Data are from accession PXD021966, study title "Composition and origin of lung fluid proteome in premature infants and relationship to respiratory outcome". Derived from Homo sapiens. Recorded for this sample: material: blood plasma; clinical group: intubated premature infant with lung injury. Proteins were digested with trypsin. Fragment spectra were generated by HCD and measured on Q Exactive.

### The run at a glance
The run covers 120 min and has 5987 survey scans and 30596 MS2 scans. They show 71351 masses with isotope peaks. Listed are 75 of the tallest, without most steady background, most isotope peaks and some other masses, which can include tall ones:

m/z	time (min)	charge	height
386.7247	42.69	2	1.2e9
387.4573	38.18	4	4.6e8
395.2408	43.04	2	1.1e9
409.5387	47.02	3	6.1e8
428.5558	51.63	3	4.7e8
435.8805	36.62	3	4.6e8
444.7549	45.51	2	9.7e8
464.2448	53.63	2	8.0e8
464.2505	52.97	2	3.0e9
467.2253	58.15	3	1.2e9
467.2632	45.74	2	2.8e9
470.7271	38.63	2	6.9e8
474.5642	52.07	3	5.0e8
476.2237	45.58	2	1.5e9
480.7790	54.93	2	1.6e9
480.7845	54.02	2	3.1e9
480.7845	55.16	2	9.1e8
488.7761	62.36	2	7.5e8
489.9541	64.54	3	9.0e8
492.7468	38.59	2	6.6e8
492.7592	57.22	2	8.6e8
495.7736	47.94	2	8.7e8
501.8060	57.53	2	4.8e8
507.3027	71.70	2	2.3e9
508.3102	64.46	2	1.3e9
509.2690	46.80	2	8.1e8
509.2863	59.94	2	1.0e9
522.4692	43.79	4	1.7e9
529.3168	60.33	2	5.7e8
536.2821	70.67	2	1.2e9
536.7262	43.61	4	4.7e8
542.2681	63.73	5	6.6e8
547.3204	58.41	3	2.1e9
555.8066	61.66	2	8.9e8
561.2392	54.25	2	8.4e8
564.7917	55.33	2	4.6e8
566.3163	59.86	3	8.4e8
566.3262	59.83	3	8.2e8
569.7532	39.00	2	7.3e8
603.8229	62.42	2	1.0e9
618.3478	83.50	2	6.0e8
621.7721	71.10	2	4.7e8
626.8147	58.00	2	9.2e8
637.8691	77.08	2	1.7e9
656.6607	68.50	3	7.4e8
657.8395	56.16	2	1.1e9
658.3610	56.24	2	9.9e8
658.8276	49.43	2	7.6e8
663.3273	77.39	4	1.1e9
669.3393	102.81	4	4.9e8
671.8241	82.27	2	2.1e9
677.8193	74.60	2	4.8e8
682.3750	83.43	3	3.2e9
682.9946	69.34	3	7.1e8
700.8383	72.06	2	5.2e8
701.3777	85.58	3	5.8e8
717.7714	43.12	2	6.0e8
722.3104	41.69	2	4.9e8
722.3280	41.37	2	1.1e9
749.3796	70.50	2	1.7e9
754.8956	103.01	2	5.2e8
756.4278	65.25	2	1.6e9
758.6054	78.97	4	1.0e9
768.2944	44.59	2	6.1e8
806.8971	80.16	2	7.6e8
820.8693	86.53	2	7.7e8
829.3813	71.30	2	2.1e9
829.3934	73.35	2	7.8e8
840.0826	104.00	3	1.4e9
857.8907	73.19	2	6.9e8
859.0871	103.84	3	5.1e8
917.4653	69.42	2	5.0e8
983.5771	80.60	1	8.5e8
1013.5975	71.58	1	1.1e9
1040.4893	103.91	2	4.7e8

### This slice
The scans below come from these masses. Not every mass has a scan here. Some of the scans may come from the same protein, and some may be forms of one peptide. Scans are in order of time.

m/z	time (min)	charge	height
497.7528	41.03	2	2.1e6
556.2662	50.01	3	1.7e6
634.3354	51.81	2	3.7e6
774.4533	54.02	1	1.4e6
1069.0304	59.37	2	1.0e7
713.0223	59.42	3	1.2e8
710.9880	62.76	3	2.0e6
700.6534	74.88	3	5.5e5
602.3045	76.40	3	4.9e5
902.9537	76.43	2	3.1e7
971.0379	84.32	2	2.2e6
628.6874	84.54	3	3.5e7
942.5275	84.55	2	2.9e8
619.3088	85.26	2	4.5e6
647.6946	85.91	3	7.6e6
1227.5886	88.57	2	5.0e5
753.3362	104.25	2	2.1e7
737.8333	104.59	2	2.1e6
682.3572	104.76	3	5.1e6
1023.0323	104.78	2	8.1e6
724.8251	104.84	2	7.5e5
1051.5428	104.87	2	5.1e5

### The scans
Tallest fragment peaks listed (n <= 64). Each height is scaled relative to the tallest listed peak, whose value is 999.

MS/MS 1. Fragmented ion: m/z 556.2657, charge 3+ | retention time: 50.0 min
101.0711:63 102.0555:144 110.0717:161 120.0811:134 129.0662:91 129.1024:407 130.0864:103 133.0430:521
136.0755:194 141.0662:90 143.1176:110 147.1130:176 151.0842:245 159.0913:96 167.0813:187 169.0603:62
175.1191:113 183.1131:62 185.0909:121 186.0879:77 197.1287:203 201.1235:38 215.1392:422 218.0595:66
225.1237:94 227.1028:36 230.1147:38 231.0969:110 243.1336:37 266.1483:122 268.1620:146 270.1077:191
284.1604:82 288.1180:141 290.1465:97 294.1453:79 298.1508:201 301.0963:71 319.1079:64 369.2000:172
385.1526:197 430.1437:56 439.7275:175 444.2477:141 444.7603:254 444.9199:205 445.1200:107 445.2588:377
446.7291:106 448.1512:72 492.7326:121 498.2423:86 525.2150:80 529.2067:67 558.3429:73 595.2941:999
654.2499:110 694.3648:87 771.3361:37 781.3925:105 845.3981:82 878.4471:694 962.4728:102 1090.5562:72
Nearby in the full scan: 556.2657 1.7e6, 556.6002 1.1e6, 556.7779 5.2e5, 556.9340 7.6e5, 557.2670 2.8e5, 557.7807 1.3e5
Matches:
1) ELC[Carbamidomethyl]GTEVPSVPEHGR | 99%
Protein: Alpha-2-macroglobulin (A2M, P01023)
Assignments: y1 at 175.1191 | y3 at 369.2000 | y4 at 498.2423 | y5 at 595.2941 | y5^2 at 298.1508 | y6 at 694.3648 | y7 at 781.3925 | y8 at 878.4471 | y8^2 at 439.7275 | b2 at 243.1336 | b2-H2O at 225.1237 | b3-H2O at 385.1526 | b7-H2O at 771.3361 | a1 at 102.0555 | a2 at 215.1392 | internal-VPS-H2O at 266.1483 | internal-GTE-H2O at 270.1077 | internal-VPS at 284.1604 | internal-GTE at 288.1180 | internal-C[Carbamidomethyl]GT-H2O at 301.0963 | internal-C[Carbamidomethyl]GT at 319.1079 | internal-C[Carbamidomethyl]GTE at 448.1512 | immonium H at 110.0717 | immonium C(cam) at 133.0430

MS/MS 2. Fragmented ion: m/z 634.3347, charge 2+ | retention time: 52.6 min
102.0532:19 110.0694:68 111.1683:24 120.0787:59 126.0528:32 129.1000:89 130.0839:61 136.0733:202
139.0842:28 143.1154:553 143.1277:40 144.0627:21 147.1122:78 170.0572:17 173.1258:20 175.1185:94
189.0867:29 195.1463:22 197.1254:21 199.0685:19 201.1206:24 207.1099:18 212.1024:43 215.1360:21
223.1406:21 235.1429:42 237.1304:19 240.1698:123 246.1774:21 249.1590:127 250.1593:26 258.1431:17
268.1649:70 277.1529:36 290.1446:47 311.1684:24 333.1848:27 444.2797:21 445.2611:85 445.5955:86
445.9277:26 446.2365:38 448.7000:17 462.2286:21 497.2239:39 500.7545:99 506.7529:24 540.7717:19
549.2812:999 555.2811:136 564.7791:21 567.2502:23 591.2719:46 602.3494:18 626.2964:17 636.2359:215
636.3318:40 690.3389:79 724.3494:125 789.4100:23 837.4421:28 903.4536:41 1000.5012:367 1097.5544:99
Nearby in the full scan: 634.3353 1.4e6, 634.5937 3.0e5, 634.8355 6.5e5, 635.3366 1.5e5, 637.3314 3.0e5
Matches:
1) [Carbamidomethyl]-LPPNVVEESAR | 85%
Protein: Alpha-2-macroglobulin (A2M, P01023)
Assignments: y1 at 175.1185 | y3 at 333.1848 | y4 at 462.2286 | y5 at 591.2719 | y6 at 690.3389 | y7 at 789.4100 | y8 at 903.4536 | y9 at 1000.5012 | y9^2 at 500.7545 | y10 at 1097.5544 | y10^2 at 549.2812 | b2 at 268.1649 | y10-NH3^2 at 540.7717 | a1 at 143.1154 | a2 at 240.1698 | internal-PN at 212.1024 | internal-PNV at 311.1684 | internal-PPNVVE at 636.3318 | immonium E at 102.0532

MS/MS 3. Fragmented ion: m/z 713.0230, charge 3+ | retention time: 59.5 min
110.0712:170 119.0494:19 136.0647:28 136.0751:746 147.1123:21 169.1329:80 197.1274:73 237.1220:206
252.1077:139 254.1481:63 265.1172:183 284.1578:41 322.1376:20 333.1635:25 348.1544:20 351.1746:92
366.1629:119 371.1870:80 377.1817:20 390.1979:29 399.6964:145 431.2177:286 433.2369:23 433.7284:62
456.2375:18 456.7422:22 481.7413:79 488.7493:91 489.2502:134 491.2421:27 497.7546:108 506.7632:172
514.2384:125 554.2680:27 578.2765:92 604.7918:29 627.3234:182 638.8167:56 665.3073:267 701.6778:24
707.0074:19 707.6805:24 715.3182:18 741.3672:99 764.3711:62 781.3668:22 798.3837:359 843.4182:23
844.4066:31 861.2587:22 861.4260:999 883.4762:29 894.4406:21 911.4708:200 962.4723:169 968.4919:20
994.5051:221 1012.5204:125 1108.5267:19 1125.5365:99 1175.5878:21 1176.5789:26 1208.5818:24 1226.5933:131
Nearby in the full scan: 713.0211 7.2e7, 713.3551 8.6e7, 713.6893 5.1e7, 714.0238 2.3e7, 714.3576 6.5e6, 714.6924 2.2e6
Matches:
1) HNVYINGITYTPVSSTNEK | 99%
Protein: Alpha-2-macroglobulin (A2M, P01023)
Assignments: y1 at 147.1123 | y3 at 390.1979 | y4 at 491.2421 | y5 at 578.2765 | y6 at 665.3073 | y7 at 764.3711 | y8 at 861.4260 | y8^2 at 431.2177 | y9 at 962.4723 | y9^2 at 481.7413 | y10 at 1125.5365 | y11 at 1226.5933 | b2 at 252.1077 | b3 at 351.1746 | b4 at 514.2384 | b5 at 627.3234 | b6 at 741.3672 | b6^2 at 371.1870 | b7 at 798.3837 | b7^2 at 399.6964 | b8 at 911.4708 | b8^2 at 456.2375 | b9 at 1012.5204 | b9^2 at 506.7632 | b10 at 1175.5878 | b11^2 at 638.8167 | y4-H2O^2 at 237.1220 | y8-H2O at 843.4182 | y8-NH3 at 844.4066 | y10-NH3 at 1108.5267 | y10-H2O^2 at 554.2680 | y11-H2O at 1208.5818 | y11-H2O^2 at 604.7918 | b7-NH3 at 781.3668 | b8-NH3 at 894.4406 | b9-H2O at 994.5051 | b9-H2O^2 at 497.7546 | a8 at 883.4762 | precursor-H2O^3 at 707.0074 | internal-PV-CO at 169.1329 | internal-PV at 197.1274 | internal-TY at 265.1172 | internal-PVS at 284.1578 | internal-TYT-H2O at 348.1544 | internal-TYT at 366.1629 | internal-NVY at 377.1817 | immonium H at 110.0712 | immonium Y at 136.0751

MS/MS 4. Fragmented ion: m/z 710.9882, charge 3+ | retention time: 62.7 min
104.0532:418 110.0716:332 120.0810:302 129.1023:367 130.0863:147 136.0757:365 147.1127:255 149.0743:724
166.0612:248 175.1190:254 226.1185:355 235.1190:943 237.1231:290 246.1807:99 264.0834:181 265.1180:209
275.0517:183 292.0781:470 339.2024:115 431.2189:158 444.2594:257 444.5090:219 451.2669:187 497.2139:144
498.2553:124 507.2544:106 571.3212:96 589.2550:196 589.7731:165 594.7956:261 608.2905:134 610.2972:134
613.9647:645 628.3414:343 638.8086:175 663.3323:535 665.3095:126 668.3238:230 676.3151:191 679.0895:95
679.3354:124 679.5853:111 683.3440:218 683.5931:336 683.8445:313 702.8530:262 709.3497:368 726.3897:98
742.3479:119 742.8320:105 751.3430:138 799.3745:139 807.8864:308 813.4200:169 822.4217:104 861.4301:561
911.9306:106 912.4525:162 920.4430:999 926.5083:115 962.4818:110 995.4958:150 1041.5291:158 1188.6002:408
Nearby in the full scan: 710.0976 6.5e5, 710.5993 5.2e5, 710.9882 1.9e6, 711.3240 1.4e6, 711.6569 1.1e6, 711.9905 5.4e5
Matches:
1) MC[Carbamidomethyl]PQLQQYEMH[Carbamidomethyl]GPEGLR | 40%
Protein: Alpha-2-macroglobulin (A2M, P01023), if the peptide is right
Assignments: y1 at 175.1190 | y5 at 571.3212 | y6 at 628.3414 | y7 at 822.4217 | y12^2 at 751.3430 | y13^2 at 807.8864 | y15^2 at 920.4430 | y15^3 at 613.9647 | b2 at 292.0781 | y12-H2O^2 at 742.3479 | y12-NH3^2 at 742.8320 | y13-NH3^2 at 799.3745 | y15-NH3^2 at 911.9306 | a2 at 264.0834 | internal-PQL at 339.2024 | immonium M at 104.0532 | immonium H at 110.0716 | immonium Y at 136.0757

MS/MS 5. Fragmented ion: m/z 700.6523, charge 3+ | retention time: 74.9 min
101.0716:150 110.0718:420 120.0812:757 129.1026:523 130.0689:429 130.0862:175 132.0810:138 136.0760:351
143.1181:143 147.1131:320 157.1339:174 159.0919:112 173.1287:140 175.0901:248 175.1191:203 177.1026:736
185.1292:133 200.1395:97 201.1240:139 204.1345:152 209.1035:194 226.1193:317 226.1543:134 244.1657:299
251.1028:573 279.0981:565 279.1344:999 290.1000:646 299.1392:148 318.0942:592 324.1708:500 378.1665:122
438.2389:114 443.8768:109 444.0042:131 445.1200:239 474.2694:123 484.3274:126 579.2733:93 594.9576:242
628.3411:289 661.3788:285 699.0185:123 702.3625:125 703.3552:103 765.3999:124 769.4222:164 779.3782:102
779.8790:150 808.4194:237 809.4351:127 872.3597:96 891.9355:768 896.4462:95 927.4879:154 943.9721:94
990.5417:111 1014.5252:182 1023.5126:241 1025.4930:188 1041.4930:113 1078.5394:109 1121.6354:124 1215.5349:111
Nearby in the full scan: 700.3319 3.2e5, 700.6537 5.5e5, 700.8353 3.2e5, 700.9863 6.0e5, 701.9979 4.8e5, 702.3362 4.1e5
Matches:
1) [Delta:H(2)C(2)]-MC[Carbamidomethyl]PQLQQYEMHGPEGLR | 90%
Protein: Alpha-2-macroglobulin (A2M, P01023)
Assignments: y1 at 175.1191 | y4 at 474.2694 | y6 at 628.3411 | y7 at 765.3999 | y8 at 896.4462 | y9 at 1025.4930 | y13^2 at 779.3782 | y15^2 at 891.9355 | y15^3 at 594.9576 | b2 at 318.0942 | a1 at 130.0689 | a2 at 290.1000 | immonium Q at 101.0716 | immonium H at 110.0718 | immonium Y at 136.0760 | y13^2+i at 779.8790

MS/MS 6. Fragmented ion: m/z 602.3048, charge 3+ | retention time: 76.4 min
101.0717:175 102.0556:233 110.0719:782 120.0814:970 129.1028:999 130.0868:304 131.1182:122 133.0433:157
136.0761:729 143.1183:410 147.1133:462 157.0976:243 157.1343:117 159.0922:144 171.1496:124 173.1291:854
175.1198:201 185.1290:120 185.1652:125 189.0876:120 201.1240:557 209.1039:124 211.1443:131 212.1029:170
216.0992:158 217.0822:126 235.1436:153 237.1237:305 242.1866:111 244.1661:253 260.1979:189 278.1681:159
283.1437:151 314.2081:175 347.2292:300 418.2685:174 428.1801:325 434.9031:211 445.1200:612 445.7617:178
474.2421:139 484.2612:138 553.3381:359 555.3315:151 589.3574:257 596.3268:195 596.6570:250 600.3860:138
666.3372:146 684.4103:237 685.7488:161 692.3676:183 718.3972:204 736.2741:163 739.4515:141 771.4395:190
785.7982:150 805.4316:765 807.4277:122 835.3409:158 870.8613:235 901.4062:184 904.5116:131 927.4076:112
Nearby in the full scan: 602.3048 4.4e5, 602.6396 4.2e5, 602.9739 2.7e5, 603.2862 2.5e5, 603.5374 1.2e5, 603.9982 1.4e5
Matches:
1) SLLC[Carbamidomethyl]PSGGEVSEELSLK | 99%
Protein: Alpha-2-macroglobulin (A2M, P01023)
Assignments: y1 at 147.1133 | y2 at 260.1979 | y3 at 347.2292 | y5 at 589.3574 | y6 at 718.3972 | y7 at 805.4316 | y13^2 at 666.3372 | b2 at 201.1240 | b3 at 314.2081 | b4 at 474.2421 | b9 at 901.4062 | y1-H2O at 129.1028 | y1-NH3 at 130.0868 | y2-H2O at 242.1866 | a2 at 173.1291 | internal-PSGGE at 428.1801 | internal-LLC[Carbamidomethyl]P at 484.2612 | immonium E at 102.0556 | immonium C(cam) at 133.0433

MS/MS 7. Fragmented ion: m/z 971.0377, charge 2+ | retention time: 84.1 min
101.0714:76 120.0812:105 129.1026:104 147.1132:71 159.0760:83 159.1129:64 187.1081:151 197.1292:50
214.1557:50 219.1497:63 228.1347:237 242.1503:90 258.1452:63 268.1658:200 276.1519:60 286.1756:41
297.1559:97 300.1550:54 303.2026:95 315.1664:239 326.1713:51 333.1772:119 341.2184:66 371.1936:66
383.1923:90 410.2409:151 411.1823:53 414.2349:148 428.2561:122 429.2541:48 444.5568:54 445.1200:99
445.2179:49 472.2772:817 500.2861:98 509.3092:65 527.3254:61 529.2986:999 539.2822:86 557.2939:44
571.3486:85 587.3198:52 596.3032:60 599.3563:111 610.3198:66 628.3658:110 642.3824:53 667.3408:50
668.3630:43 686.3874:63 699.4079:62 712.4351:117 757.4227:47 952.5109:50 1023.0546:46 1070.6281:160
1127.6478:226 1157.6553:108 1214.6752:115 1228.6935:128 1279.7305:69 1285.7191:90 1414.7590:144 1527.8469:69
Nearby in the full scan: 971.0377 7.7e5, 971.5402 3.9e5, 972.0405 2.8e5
Matches:
1) VSVQLEASPAFLAVPVE[Carbamidomethyl]K | 40%
2) VSVQLE[Carbamidomethyl]ASPAFLAVPVEK | 35%
Protein: Alpha-2-macroglobulin (A2M, P01023), if the peptide is right
Assignments, assuming the first: y1 at 147.1132 | y2 at 333.1772 | y4 at 529.2986 | y5 at 628.3658 | y6 at 699.4079 | y10 at 1127.6478 | y11 at 1214.6752 | y12 at 1285.7191 | y13 at 1414.7590 | y14 at 1527.8469 | b2 at 187.1081 | b3 at 286.1756 | b4 at 414.2349 | b5 at 527.3254 | y1-H2O at 129.1026 | y2-H2O at 315.1664 | b3-H2O at 268.1658 | b5-H2O at 509.3092 | a2 at 159.1129 | internal-AS at 159.0760 | internal-VP at 197.1292 | internal-QL-CO at 214.1557 | internal-VQ at 228.1347 | internal-QL at 242.1503 | internal-VQL at 341.2184 | internal-QLE at 371.1936 | internal-PVE[Carbamidomethyl] at 383.1923 | internal-PAFLA at 500.2861 | internal-PAFLAV at 599.3563 | immonium Q at 101.0714 | immonium F at 120.0812

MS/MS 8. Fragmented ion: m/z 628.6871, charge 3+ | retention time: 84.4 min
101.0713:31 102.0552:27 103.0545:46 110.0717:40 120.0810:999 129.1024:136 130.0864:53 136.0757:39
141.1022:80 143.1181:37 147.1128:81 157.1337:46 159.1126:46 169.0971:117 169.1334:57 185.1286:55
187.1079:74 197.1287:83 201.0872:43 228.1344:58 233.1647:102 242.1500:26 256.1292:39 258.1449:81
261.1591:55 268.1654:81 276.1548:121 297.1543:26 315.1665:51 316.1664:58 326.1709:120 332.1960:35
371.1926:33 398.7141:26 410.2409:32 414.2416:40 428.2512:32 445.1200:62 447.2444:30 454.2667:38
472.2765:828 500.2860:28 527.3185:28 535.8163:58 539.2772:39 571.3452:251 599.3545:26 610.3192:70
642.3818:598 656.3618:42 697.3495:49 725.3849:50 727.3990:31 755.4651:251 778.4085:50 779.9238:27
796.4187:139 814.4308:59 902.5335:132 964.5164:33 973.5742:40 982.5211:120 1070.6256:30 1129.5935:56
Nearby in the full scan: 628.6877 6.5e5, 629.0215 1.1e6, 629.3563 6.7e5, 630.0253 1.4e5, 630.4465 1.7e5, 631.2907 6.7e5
Matches:
1) VSVQLEASPAFLAVPVEK | 99%
Protein: Alpha-2-macroglobulin (A2M, P01023)
Assignments: y1 at 147.1128 | y2 at 276.1548 | y4 at 472.2765 | y5 at 571.3452 | y6 at 642.3818 | y7 at 755.4651 | y8 at 902.5335 | y9 at 973.5742 | y10 at 1070.6256 | y10^2 at 535.8163 | b2 at 187.1079 | b5 at 527.3185 | b6 at 656.3618 | b7 at 727.3990 | b8 at 814.4308 | b10 at 982.5211 | b11 at 1129.5935 | y1-H2O at 129.1024 | y1-NH3 at 130.0864 | y2-H2O at 258.1449 | y4-H2O at 454.2667 | b2-H2O at 169.0971 | b3-H2O at 268.1654 | b8-H2O at 796.4187 | b10-H2O at 964.5164 | a2 at 159.1126 | internal-LA-CO at 157.1337 | internal-VP-CO at 169.1334 | internal-LA at 185.1286 | internal-VP at 197.1287 | internal-EA at 201.0872 | internal-VQ at 228.1344 | internal-FL-CO at 233.1647 | internal-QL at 242.1500 | internal-ASP at 256.1292 | internal-FL at 261.1591 | internal-SVQ-H2O at 297.1543 | internal-SVQ at 315.1665 | internal-PAF at 316.1664 | internal-PVE at 326.1709 | internal-AFL at 332.1960 | internal-QLE at 371.1926 | internal-SVQL at 428.2512 | internal-PAFLA at 500.2860 | internal-PAFLAV at 599.3545 | immonium Q at 101.0713 | immonium E at 102.0552 | immonium F at 120.0810

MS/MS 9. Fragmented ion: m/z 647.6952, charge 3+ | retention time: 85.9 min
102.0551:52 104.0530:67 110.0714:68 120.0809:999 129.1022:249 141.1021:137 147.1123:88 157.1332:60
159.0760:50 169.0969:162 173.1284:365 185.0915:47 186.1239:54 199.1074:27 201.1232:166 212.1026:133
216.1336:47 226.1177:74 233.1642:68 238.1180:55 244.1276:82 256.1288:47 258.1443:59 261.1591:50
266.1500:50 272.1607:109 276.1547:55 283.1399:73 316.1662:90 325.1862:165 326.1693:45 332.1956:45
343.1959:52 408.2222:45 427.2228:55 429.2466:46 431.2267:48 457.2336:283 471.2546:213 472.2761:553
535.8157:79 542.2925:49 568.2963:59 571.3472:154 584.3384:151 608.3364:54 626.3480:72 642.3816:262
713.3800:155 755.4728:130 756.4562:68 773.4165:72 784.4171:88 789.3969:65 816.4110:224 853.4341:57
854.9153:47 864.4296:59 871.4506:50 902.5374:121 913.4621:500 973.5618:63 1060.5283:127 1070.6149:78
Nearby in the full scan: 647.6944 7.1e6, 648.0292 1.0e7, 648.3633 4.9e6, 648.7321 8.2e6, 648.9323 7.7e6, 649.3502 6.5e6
Relative to scan 8, the neutral mass is about 57.02 Da heavier. Shared peaks include scan 8's y4, y5, y6, y7, y8, y9, y10 and y10^2. Shifted by that mass: scan 8's b2 to 244.1276, b5 to 584.3384, b6 to 713.3800, b7 to 784.4171, b8 to 871.4506.
Matches:
1) [Carbamidomethyl]-VSVQLEASPAFLAVPVEK | 70%
Protein: Alpha-2-macroglobulin (A2M, P01023), if the peptide is right
Assignments: y1 at 147.1123 | y2 at 276.1547 | y4 at 472.2761 | y5 at 571.3472 | y6 at 642.3816 | y7 at 755.4728 | y8 at 902.5374 | y9 at 973.5618 | y10 at 1070.6149 | y10^2 at 535.8157 | b2 at 244.1276 | b3 at 343.1959 | b4 at 471.2546 | b5 at 584.3384 | b6 at 713.3800 | b7 at 784.4171 | b8 at 871.4506 | y2-H2O at 258.1443 | b2-H2O at 226.1177 | b3-H2O at 325.1862 | b8-H2O at 853.4341 | a1 at 129.1022 | a2 at 216.1336 | internal-PA-CO at 141.1021 | internal-AS at 159.0760 | internal-PA at 169.0969 | internal-SP at 185.0915 | internal-FL-CO at 233.1642 | internal-ASP-H2O at 238.1180 | internal-ASP at 256.1288 | internal-FL at 261.1591 | internal-PAF at 316.1662 | internal-PVE at 326.1693 | internal-AFL at 332.1956 | internal-PAFL at 429.2466 | immonium E at 102.0551 | immonium F at 120.0809

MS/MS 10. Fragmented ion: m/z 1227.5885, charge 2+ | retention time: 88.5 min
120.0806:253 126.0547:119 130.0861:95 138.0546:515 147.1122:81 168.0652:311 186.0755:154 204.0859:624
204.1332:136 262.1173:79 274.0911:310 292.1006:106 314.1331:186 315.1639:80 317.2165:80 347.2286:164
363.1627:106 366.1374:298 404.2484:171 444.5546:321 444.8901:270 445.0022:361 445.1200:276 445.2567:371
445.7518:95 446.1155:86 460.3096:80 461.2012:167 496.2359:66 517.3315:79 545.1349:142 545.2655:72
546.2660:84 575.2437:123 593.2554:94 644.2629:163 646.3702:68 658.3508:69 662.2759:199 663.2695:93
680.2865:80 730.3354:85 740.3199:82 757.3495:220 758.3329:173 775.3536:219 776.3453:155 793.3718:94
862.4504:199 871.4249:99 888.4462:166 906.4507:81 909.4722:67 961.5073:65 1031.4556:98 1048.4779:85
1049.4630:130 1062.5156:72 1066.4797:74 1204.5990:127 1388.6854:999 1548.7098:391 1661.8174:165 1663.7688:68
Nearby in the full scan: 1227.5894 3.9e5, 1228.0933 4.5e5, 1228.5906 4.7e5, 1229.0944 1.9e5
Matches:
1) ETTFNSLLC[Carbamidomethyl]PSGGEVSEE[Carbamidomethyl]LSLK | 30%
2) ETTFNSLLC[Carbamidomethyl]PSGGEVSEELSLK[Carbamidomethyl] | 25%
Protein: Alpha-2-macroglobulin (A2M, P01023), if the peptide is right
Assignments, assuming the first: y1 at 147.1122 | y3 at 347.2286 | y4 at 460.3096 | y5 at 646.3702 | y7 at 862.4504 | y8 at 961.5073 | y11 at 1204.5990 | y13 at 1388.6854 | y14 at 1548.7098 | y15 at 1661.8174 | b5 at 593.2554 | b6 at 680.2865 | b7 at 793.3718 | b8 at 906.4507 | b9 at 1066.4797 | y1-NH3 at 130.0861 | b3-H2O at 314.1331 | b4-H2O at 461.2012 | b5-H2O at 575.2437 | b6-H2O at 662.2759 | b6-NH3 at 663.2695 | b7-H2O at 775.3536 | b7-NH3 at 776.3453 | b8-H2O at 888.4462 | b9-H2O at 1048.4779 | b9-NH3 at 1049.4630 | internal-FN at 262.1173 | internal-NSL at 315.1639 | internal-TFN at 363.1627 | immonium F at 120.0806

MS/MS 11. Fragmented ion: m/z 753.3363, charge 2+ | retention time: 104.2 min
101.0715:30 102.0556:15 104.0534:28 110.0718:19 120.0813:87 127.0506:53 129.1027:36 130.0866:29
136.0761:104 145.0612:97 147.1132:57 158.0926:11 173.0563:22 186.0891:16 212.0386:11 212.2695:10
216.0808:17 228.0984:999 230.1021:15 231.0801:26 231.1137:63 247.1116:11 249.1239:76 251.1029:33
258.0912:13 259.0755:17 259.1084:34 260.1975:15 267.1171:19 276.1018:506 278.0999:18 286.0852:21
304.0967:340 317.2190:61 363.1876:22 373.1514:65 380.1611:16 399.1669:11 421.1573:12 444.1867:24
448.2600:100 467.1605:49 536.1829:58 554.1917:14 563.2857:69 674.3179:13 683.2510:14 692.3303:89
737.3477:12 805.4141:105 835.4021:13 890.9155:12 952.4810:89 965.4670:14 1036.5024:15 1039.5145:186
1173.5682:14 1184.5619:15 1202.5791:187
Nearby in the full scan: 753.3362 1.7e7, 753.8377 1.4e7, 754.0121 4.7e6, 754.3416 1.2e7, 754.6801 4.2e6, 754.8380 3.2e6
Matches:
1) [Carbamidomethyl]-DMYSFLEDMGLK | 75%
2) D[Carbamidomethyl]MYSFLEDMGLK | 10%
Protein: Alpha-2-macroglobulin (A2M, P01023)
Assignments, assuming the first: y1 at 147.1132 | y2 at 260.1975 | y3 at 317.2190 | y4 at 448.2600 | y5 at 563.2857 | y6 at 692.3303 | y7 at 805.4141 | y8 at 952.4810 | y9 at 1039.5145 | y10 at 1202.5791 | b1 at 173.0563 | b2 at 304.0967 | b3 at 467.1605 | b4 at 554.1917 | y1-H2O at 129.1027 | y1-NH3 at 130.0866 | y6-H2O at 674.3179 | y10-H2O at 1184.5619 | b2-H2O at 286.0852 | b4-H2O at 536.1829 | b5-H2O at 683.2510 | a1 at 145.0612 | a2 at 276.1018 | internal-YS at 251.1029 | immonium E at 102.0556 | immonium M at 104.0534 | immonium F at 120.0813 | immonium Y at 136.0761

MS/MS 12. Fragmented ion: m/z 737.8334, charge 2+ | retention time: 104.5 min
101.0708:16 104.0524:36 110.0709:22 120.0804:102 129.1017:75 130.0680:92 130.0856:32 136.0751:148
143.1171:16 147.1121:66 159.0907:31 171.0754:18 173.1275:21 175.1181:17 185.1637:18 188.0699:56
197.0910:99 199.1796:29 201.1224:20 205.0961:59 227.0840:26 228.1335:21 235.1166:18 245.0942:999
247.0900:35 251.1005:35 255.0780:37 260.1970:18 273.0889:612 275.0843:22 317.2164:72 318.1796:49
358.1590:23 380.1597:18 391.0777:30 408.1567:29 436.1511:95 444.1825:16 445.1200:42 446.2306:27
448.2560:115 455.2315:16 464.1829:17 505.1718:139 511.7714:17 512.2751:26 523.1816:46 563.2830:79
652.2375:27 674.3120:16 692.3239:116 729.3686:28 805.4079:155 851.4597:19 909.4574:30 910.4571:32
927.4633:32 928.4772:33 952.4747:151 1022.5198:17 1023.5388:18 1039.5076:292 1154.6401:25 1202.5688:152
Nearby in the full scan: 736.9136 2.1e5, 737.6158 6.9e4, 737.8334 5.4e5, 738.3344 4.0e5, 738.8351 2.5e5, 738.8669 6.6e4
Matches:
1) [Delta:H(2)C(2)]-DMYSFLEDMGLK | 85%
Protein: Alpha-2-macroglobulin (A2M, P01023)
Assignments: y1 at 147.1121 | y2 at 260.1970 | y3 at 317.2164 | y4 at 448.2560 | y5 at 563.2830 | y6 at 692.3239 | y7 at 805.4079 | y8 at 952.4747 | y9 at 1039.5076 | y10 at 1202.5688 | b2 at 273.0889 | b3 at 436.1511 | b4 at 523.1816 | y1-H2O at 129.1017 | y1-NH3 at 130.0856 | y6-H2O at 674.3120 | b2-H2O at 255.0780 | b4-H2O at 505.1718 | b5-H2O at 652.2375 | a2 at 245.0942 | a3 at 408.1567 | internal-YS at 251.1005 | internal-LED at 358.1590 | immonium M at 104.0524 | immonium F at 120.0804 | immonium Y at 136.0751

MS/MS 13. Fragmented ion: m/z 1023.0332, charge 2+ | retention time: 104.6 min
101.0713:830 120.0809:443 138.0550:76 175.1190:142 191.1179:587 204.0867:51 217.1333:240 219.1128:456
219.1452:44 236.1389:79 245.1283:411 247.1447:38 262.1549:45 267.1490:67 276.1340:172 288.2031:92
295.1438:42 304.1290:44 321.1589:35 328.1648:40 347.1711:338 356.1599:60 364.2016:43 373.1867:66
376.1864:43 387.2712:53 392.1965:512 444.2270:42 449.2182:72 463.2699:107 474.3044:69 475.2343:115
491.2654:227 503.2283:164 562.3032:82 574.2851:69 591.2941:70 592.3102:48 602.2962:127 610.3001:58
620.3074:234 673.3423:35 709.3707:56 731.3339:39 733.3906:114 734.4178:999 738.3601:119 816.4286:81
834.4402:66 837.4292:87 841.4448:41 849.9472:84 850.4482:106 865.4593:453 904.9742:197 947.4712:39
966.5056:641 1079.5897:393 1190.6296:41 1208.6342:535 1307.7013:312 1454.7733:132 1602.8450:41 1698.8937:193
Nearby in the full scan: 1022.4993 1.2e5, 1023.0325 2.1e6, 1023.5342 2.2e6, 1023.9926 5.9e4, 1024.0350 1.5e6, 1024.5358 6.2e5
Matches:
1) AFQPFFVELTMPYSVIR | 99%
Protein: Alpha-2-macroglobulin (A2M, P01023) (or a close relative)
Assignments: y1 at 175.1190 | y2 at 288.2031 | y3 at 387.2712 | y4 at 474.3044 | y6 at 734.4178 | y7 at 865.4593 | y8 at 966.5056 | y9 at 1079.5897 | y10 at 1208.6342 | y11 at 1307.7013 | y12 at 1454.7733 | y14 at 1698.8937 | y14^2 at 849.9472 | b2 at 219.1128 | b3 at 347.1711 | b4 at 444.2270 | b5 at 591.2941 | b6 at 738.3601 | b7 at 837.4292 | y10-H2O at 1190.6296 | y15-H2O^2 at 904.9742 | a2 at 191.1179 | internal-PF-CO at 217.1333 | internal-PF at 245.1283 | internal-FV at 247.1447 | internal-FF-CO at 267.1490 | internal-FQ at 276.1340 | internal-FF at 295.1438 | internal-FQP at 373.1867 | internal-FVE at 376.1864 | internal-PFF at 392.1965 | internal-PFFV at 491.2654 | internal-PFFVE at 620.3074 | internal-PFFVEL at 733.3906 | immonium Q at 101.0713 | immonium F at 120.0809 | y14^2+i at 850.4482

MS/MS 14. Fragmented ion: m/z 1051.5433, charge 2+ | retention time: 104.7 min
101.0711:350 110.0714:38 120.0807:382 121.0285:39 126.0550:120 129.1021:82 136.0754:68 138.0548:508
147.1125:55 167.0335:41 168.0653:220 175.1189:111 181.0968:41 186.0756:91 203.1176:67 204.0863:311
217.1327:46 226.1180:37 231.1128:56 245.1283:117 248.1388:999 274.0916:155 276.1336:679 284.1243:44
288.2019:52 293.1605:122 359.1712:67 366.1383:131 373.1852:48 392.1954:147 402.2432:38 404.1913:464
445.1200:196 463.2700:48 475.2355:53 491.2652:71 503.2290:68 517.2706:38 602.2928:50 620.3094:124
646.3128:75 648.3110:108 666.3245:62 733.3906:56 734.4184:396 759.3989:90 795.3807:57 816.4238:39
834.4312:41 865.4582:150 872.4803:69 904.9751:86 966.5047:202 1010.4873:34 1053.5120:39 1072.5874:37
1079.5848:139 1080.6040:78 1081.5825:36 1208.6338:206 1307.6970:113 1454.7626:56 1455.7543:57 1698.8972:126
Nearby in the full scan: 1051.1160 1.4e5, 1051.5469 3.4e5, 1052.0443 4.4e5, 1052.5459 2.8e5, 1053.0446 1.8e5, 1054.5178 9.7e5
Compared with scan 13, the neutral mass is about 57.02 Da heavier. The peaks in common include scan 13's y6, y7, y8, y9, y10, y11, y12 and y14. Moved by the same mass: scan 13's b2 to 276.1336, b3 to 404.1913, b5 to 648.3110, b6 to 795.3807.
Matches:
1) [Carbamidomethyl]-AFQPFFVELTMPYSVIR | 75%
Protein: Alpha-2-macroglobulin (A2M, P01023) (or a close relative), if the peptide is right
Assignments: y1 at 175.1189 | y2 at 288.2019 | y6 at 734.4184 | y7 at 865.4582 | y8 at 966.5047 | y9 at 1079.5848 | y10 at 1208.6338 | y11 at 1307.6970 | y12 at 1454.7626 | y14 at 1698.8972 | b2 at 276.1336 | b3 at 404.1913 | b5 at 648.3110 | b6 at 795.3807 | y15-H2O^2 at 904.9751 | a1 at 101.0711 | a2 at 248.1388 | internal-PF-CO at 217.1327 | internal-QP at 226.1180 | internal-PF at 245.1283 | internal-FQP at 373.1852 | internal-PFF at 392.1954 | internal-PFFV at 491.2652 | internal-PFFVE at 620.3094 | internal-PFFVEL at 733.3906 | immonium F at 120.0807 | immonium Y at 136.0754 | y12+i at 1455.7543

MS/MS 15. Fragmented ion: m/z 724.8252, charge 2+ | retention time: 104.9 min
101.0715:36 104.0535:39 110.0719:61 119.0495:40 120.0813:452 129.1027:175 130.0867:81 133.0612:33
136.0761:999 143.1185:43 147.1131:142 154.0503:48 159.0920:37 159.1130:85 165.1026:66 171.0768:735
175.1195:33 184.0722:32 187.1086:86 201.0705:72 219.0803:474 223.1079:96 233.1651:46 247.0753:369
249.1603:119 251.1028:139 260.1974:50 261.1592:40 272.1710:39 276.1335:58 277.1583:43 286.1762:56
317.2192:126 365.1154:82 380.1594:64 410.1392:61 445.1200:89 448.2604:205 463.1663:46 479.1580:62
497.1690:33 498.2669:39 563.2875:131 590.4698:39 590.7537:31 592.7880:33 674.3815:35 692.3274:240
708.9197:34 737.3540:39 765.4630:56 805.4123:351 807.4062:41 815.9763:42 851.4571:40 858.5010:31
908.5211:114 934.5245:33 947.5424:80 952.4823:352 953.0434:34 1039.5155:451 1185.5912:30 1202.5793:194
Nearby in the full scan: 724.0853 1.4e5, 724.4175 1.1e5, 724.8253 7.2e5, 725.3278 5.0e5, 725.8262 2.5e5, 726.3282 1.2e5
Compared with scan 12, this peptide measures about 26.02 Da lighter. The peaks in common include scan 12's y3, y4, y5, y6, y7, y8, y9 and y10. Shifted by that mass: scan 12's b2 to 247.0753, b3 to 410.1392, b4 to 497.1690.
Matches:
1) DMYSFLEDMGLK | 99%
Protein: Alpha-2-macroglobulin (A2M, P01023)
Assignments: y1 at 147.1131 | y2 at 260.1974 | y3 at 317.2192 | y4 at 448.2604 | y5 at 563.2875 | y6 at 692.3274 | y7 at 805.4123 | y8 at 952.4823 | y9 at 1039.5155 | y10 at 1202.5793 | b2 at 247.0753 | b3 at 410.1392 | b4 at 497.1690 | y1-H2O at 129.1027 | y1-NH3 at 130.0867 | y10-H2O^2 at 592.7880 | b4-H2O at 479.1580 | a2 at 219.0803 | internal-YS-CO at 223.1079 | internal-FL-CO at 233.1651 | internal-YS at 251.1028 | internal-FL at 261.1592 | immonium M at 104.0535 | immonium F at 120.0813 | immonium Y at 136.0761

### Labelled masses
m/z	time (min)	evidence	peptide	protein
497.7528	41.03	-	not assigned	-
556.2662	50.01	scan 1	ELC[Carbamidomethyl]GTEVPSVPEHGR	A2M
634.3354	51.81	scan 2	[Carbamidomethyl]-LPPNVVEESAR	A2M
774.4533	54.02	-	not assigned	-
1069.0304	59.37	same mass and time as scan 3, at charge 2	HNVYINGITYTPVSSTNEK	A2M
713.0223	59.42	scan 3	HNVYINGITYTPVSSTNEK	A2M
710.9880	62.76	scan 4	MC[Carbamidomethyl]PQLQQYEMH[Carbamidomethyl]GPEGLR (only a guess)	A2M, if the peptide is right
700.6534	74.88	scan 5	[Delta:H(2)C(2)]-MC[Carbamidomethyl]PQLQQYEMHGPEGLR	A2M
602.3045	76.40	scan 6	SLLC[Carbamidomethyl]PSGGEVSEELSLK	A2M
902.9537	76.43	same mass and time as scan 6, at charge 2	SLLC[Carbamidomethyl]PSGGEVSEELSLK	A2M
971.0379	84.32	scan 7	VSVQLEASPAFLAVPVE[Carbamidomethyl]K (only a guess)	A2M, if the peptide is right
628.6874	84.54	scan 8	VSVQLEASPAFLAVPVEK	A2M
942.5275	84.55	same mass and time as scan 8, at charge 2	VSVQLEASPAFLAVPVEK	A2M
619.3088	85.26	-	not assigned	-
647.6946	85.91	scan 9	[Carbamidomethyl]-VSVQLEASPAFLAVPVEK (uncertain)	A2M, if the peptide is right
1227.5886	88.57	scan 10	ETTFNSLLC[Carbamidomethyl]PSGGEVSEE[Carbamidomethyl]LSLK (only a guess)	A2M, if the peptide is right
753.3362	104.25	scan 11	[Carbamidomethyl]-DMYSFLEDMGLK (site uncertain)	A2M
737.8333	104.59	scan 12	[Delta:H(2)C(2)]-DMYSFLEDMGLK	A2M
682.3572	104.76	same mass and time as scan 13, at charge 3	AFQPFFVELTMPYSVIR	A2M (or a close relative)
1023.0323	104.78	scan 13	AFQPFFVELTMPYSVIR	A2M (or a close relative)
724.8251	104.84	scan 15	DMYSFLEDMGLK	A2M
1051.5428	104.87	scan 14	[Carbamidomethyl]-AFQPFFVELTMPYSVIR (uncertain)	A2M (or a close relative), if the peptide is right

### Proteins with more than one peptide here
- Scans 1, 2, 3, 5, 6, 8, 11, 12, 13 and 15: 8 peptides of Alpha-2-macroglobulin (A2M, P01023). These scans cover residues 646-676, 688-704, 788-804, 824-841, 881-895 and 918-945 of its 1474 residues. 1 of the peptides could also come from a close relative. Scans 4, 7, 9, 10 and 14 may belong here too.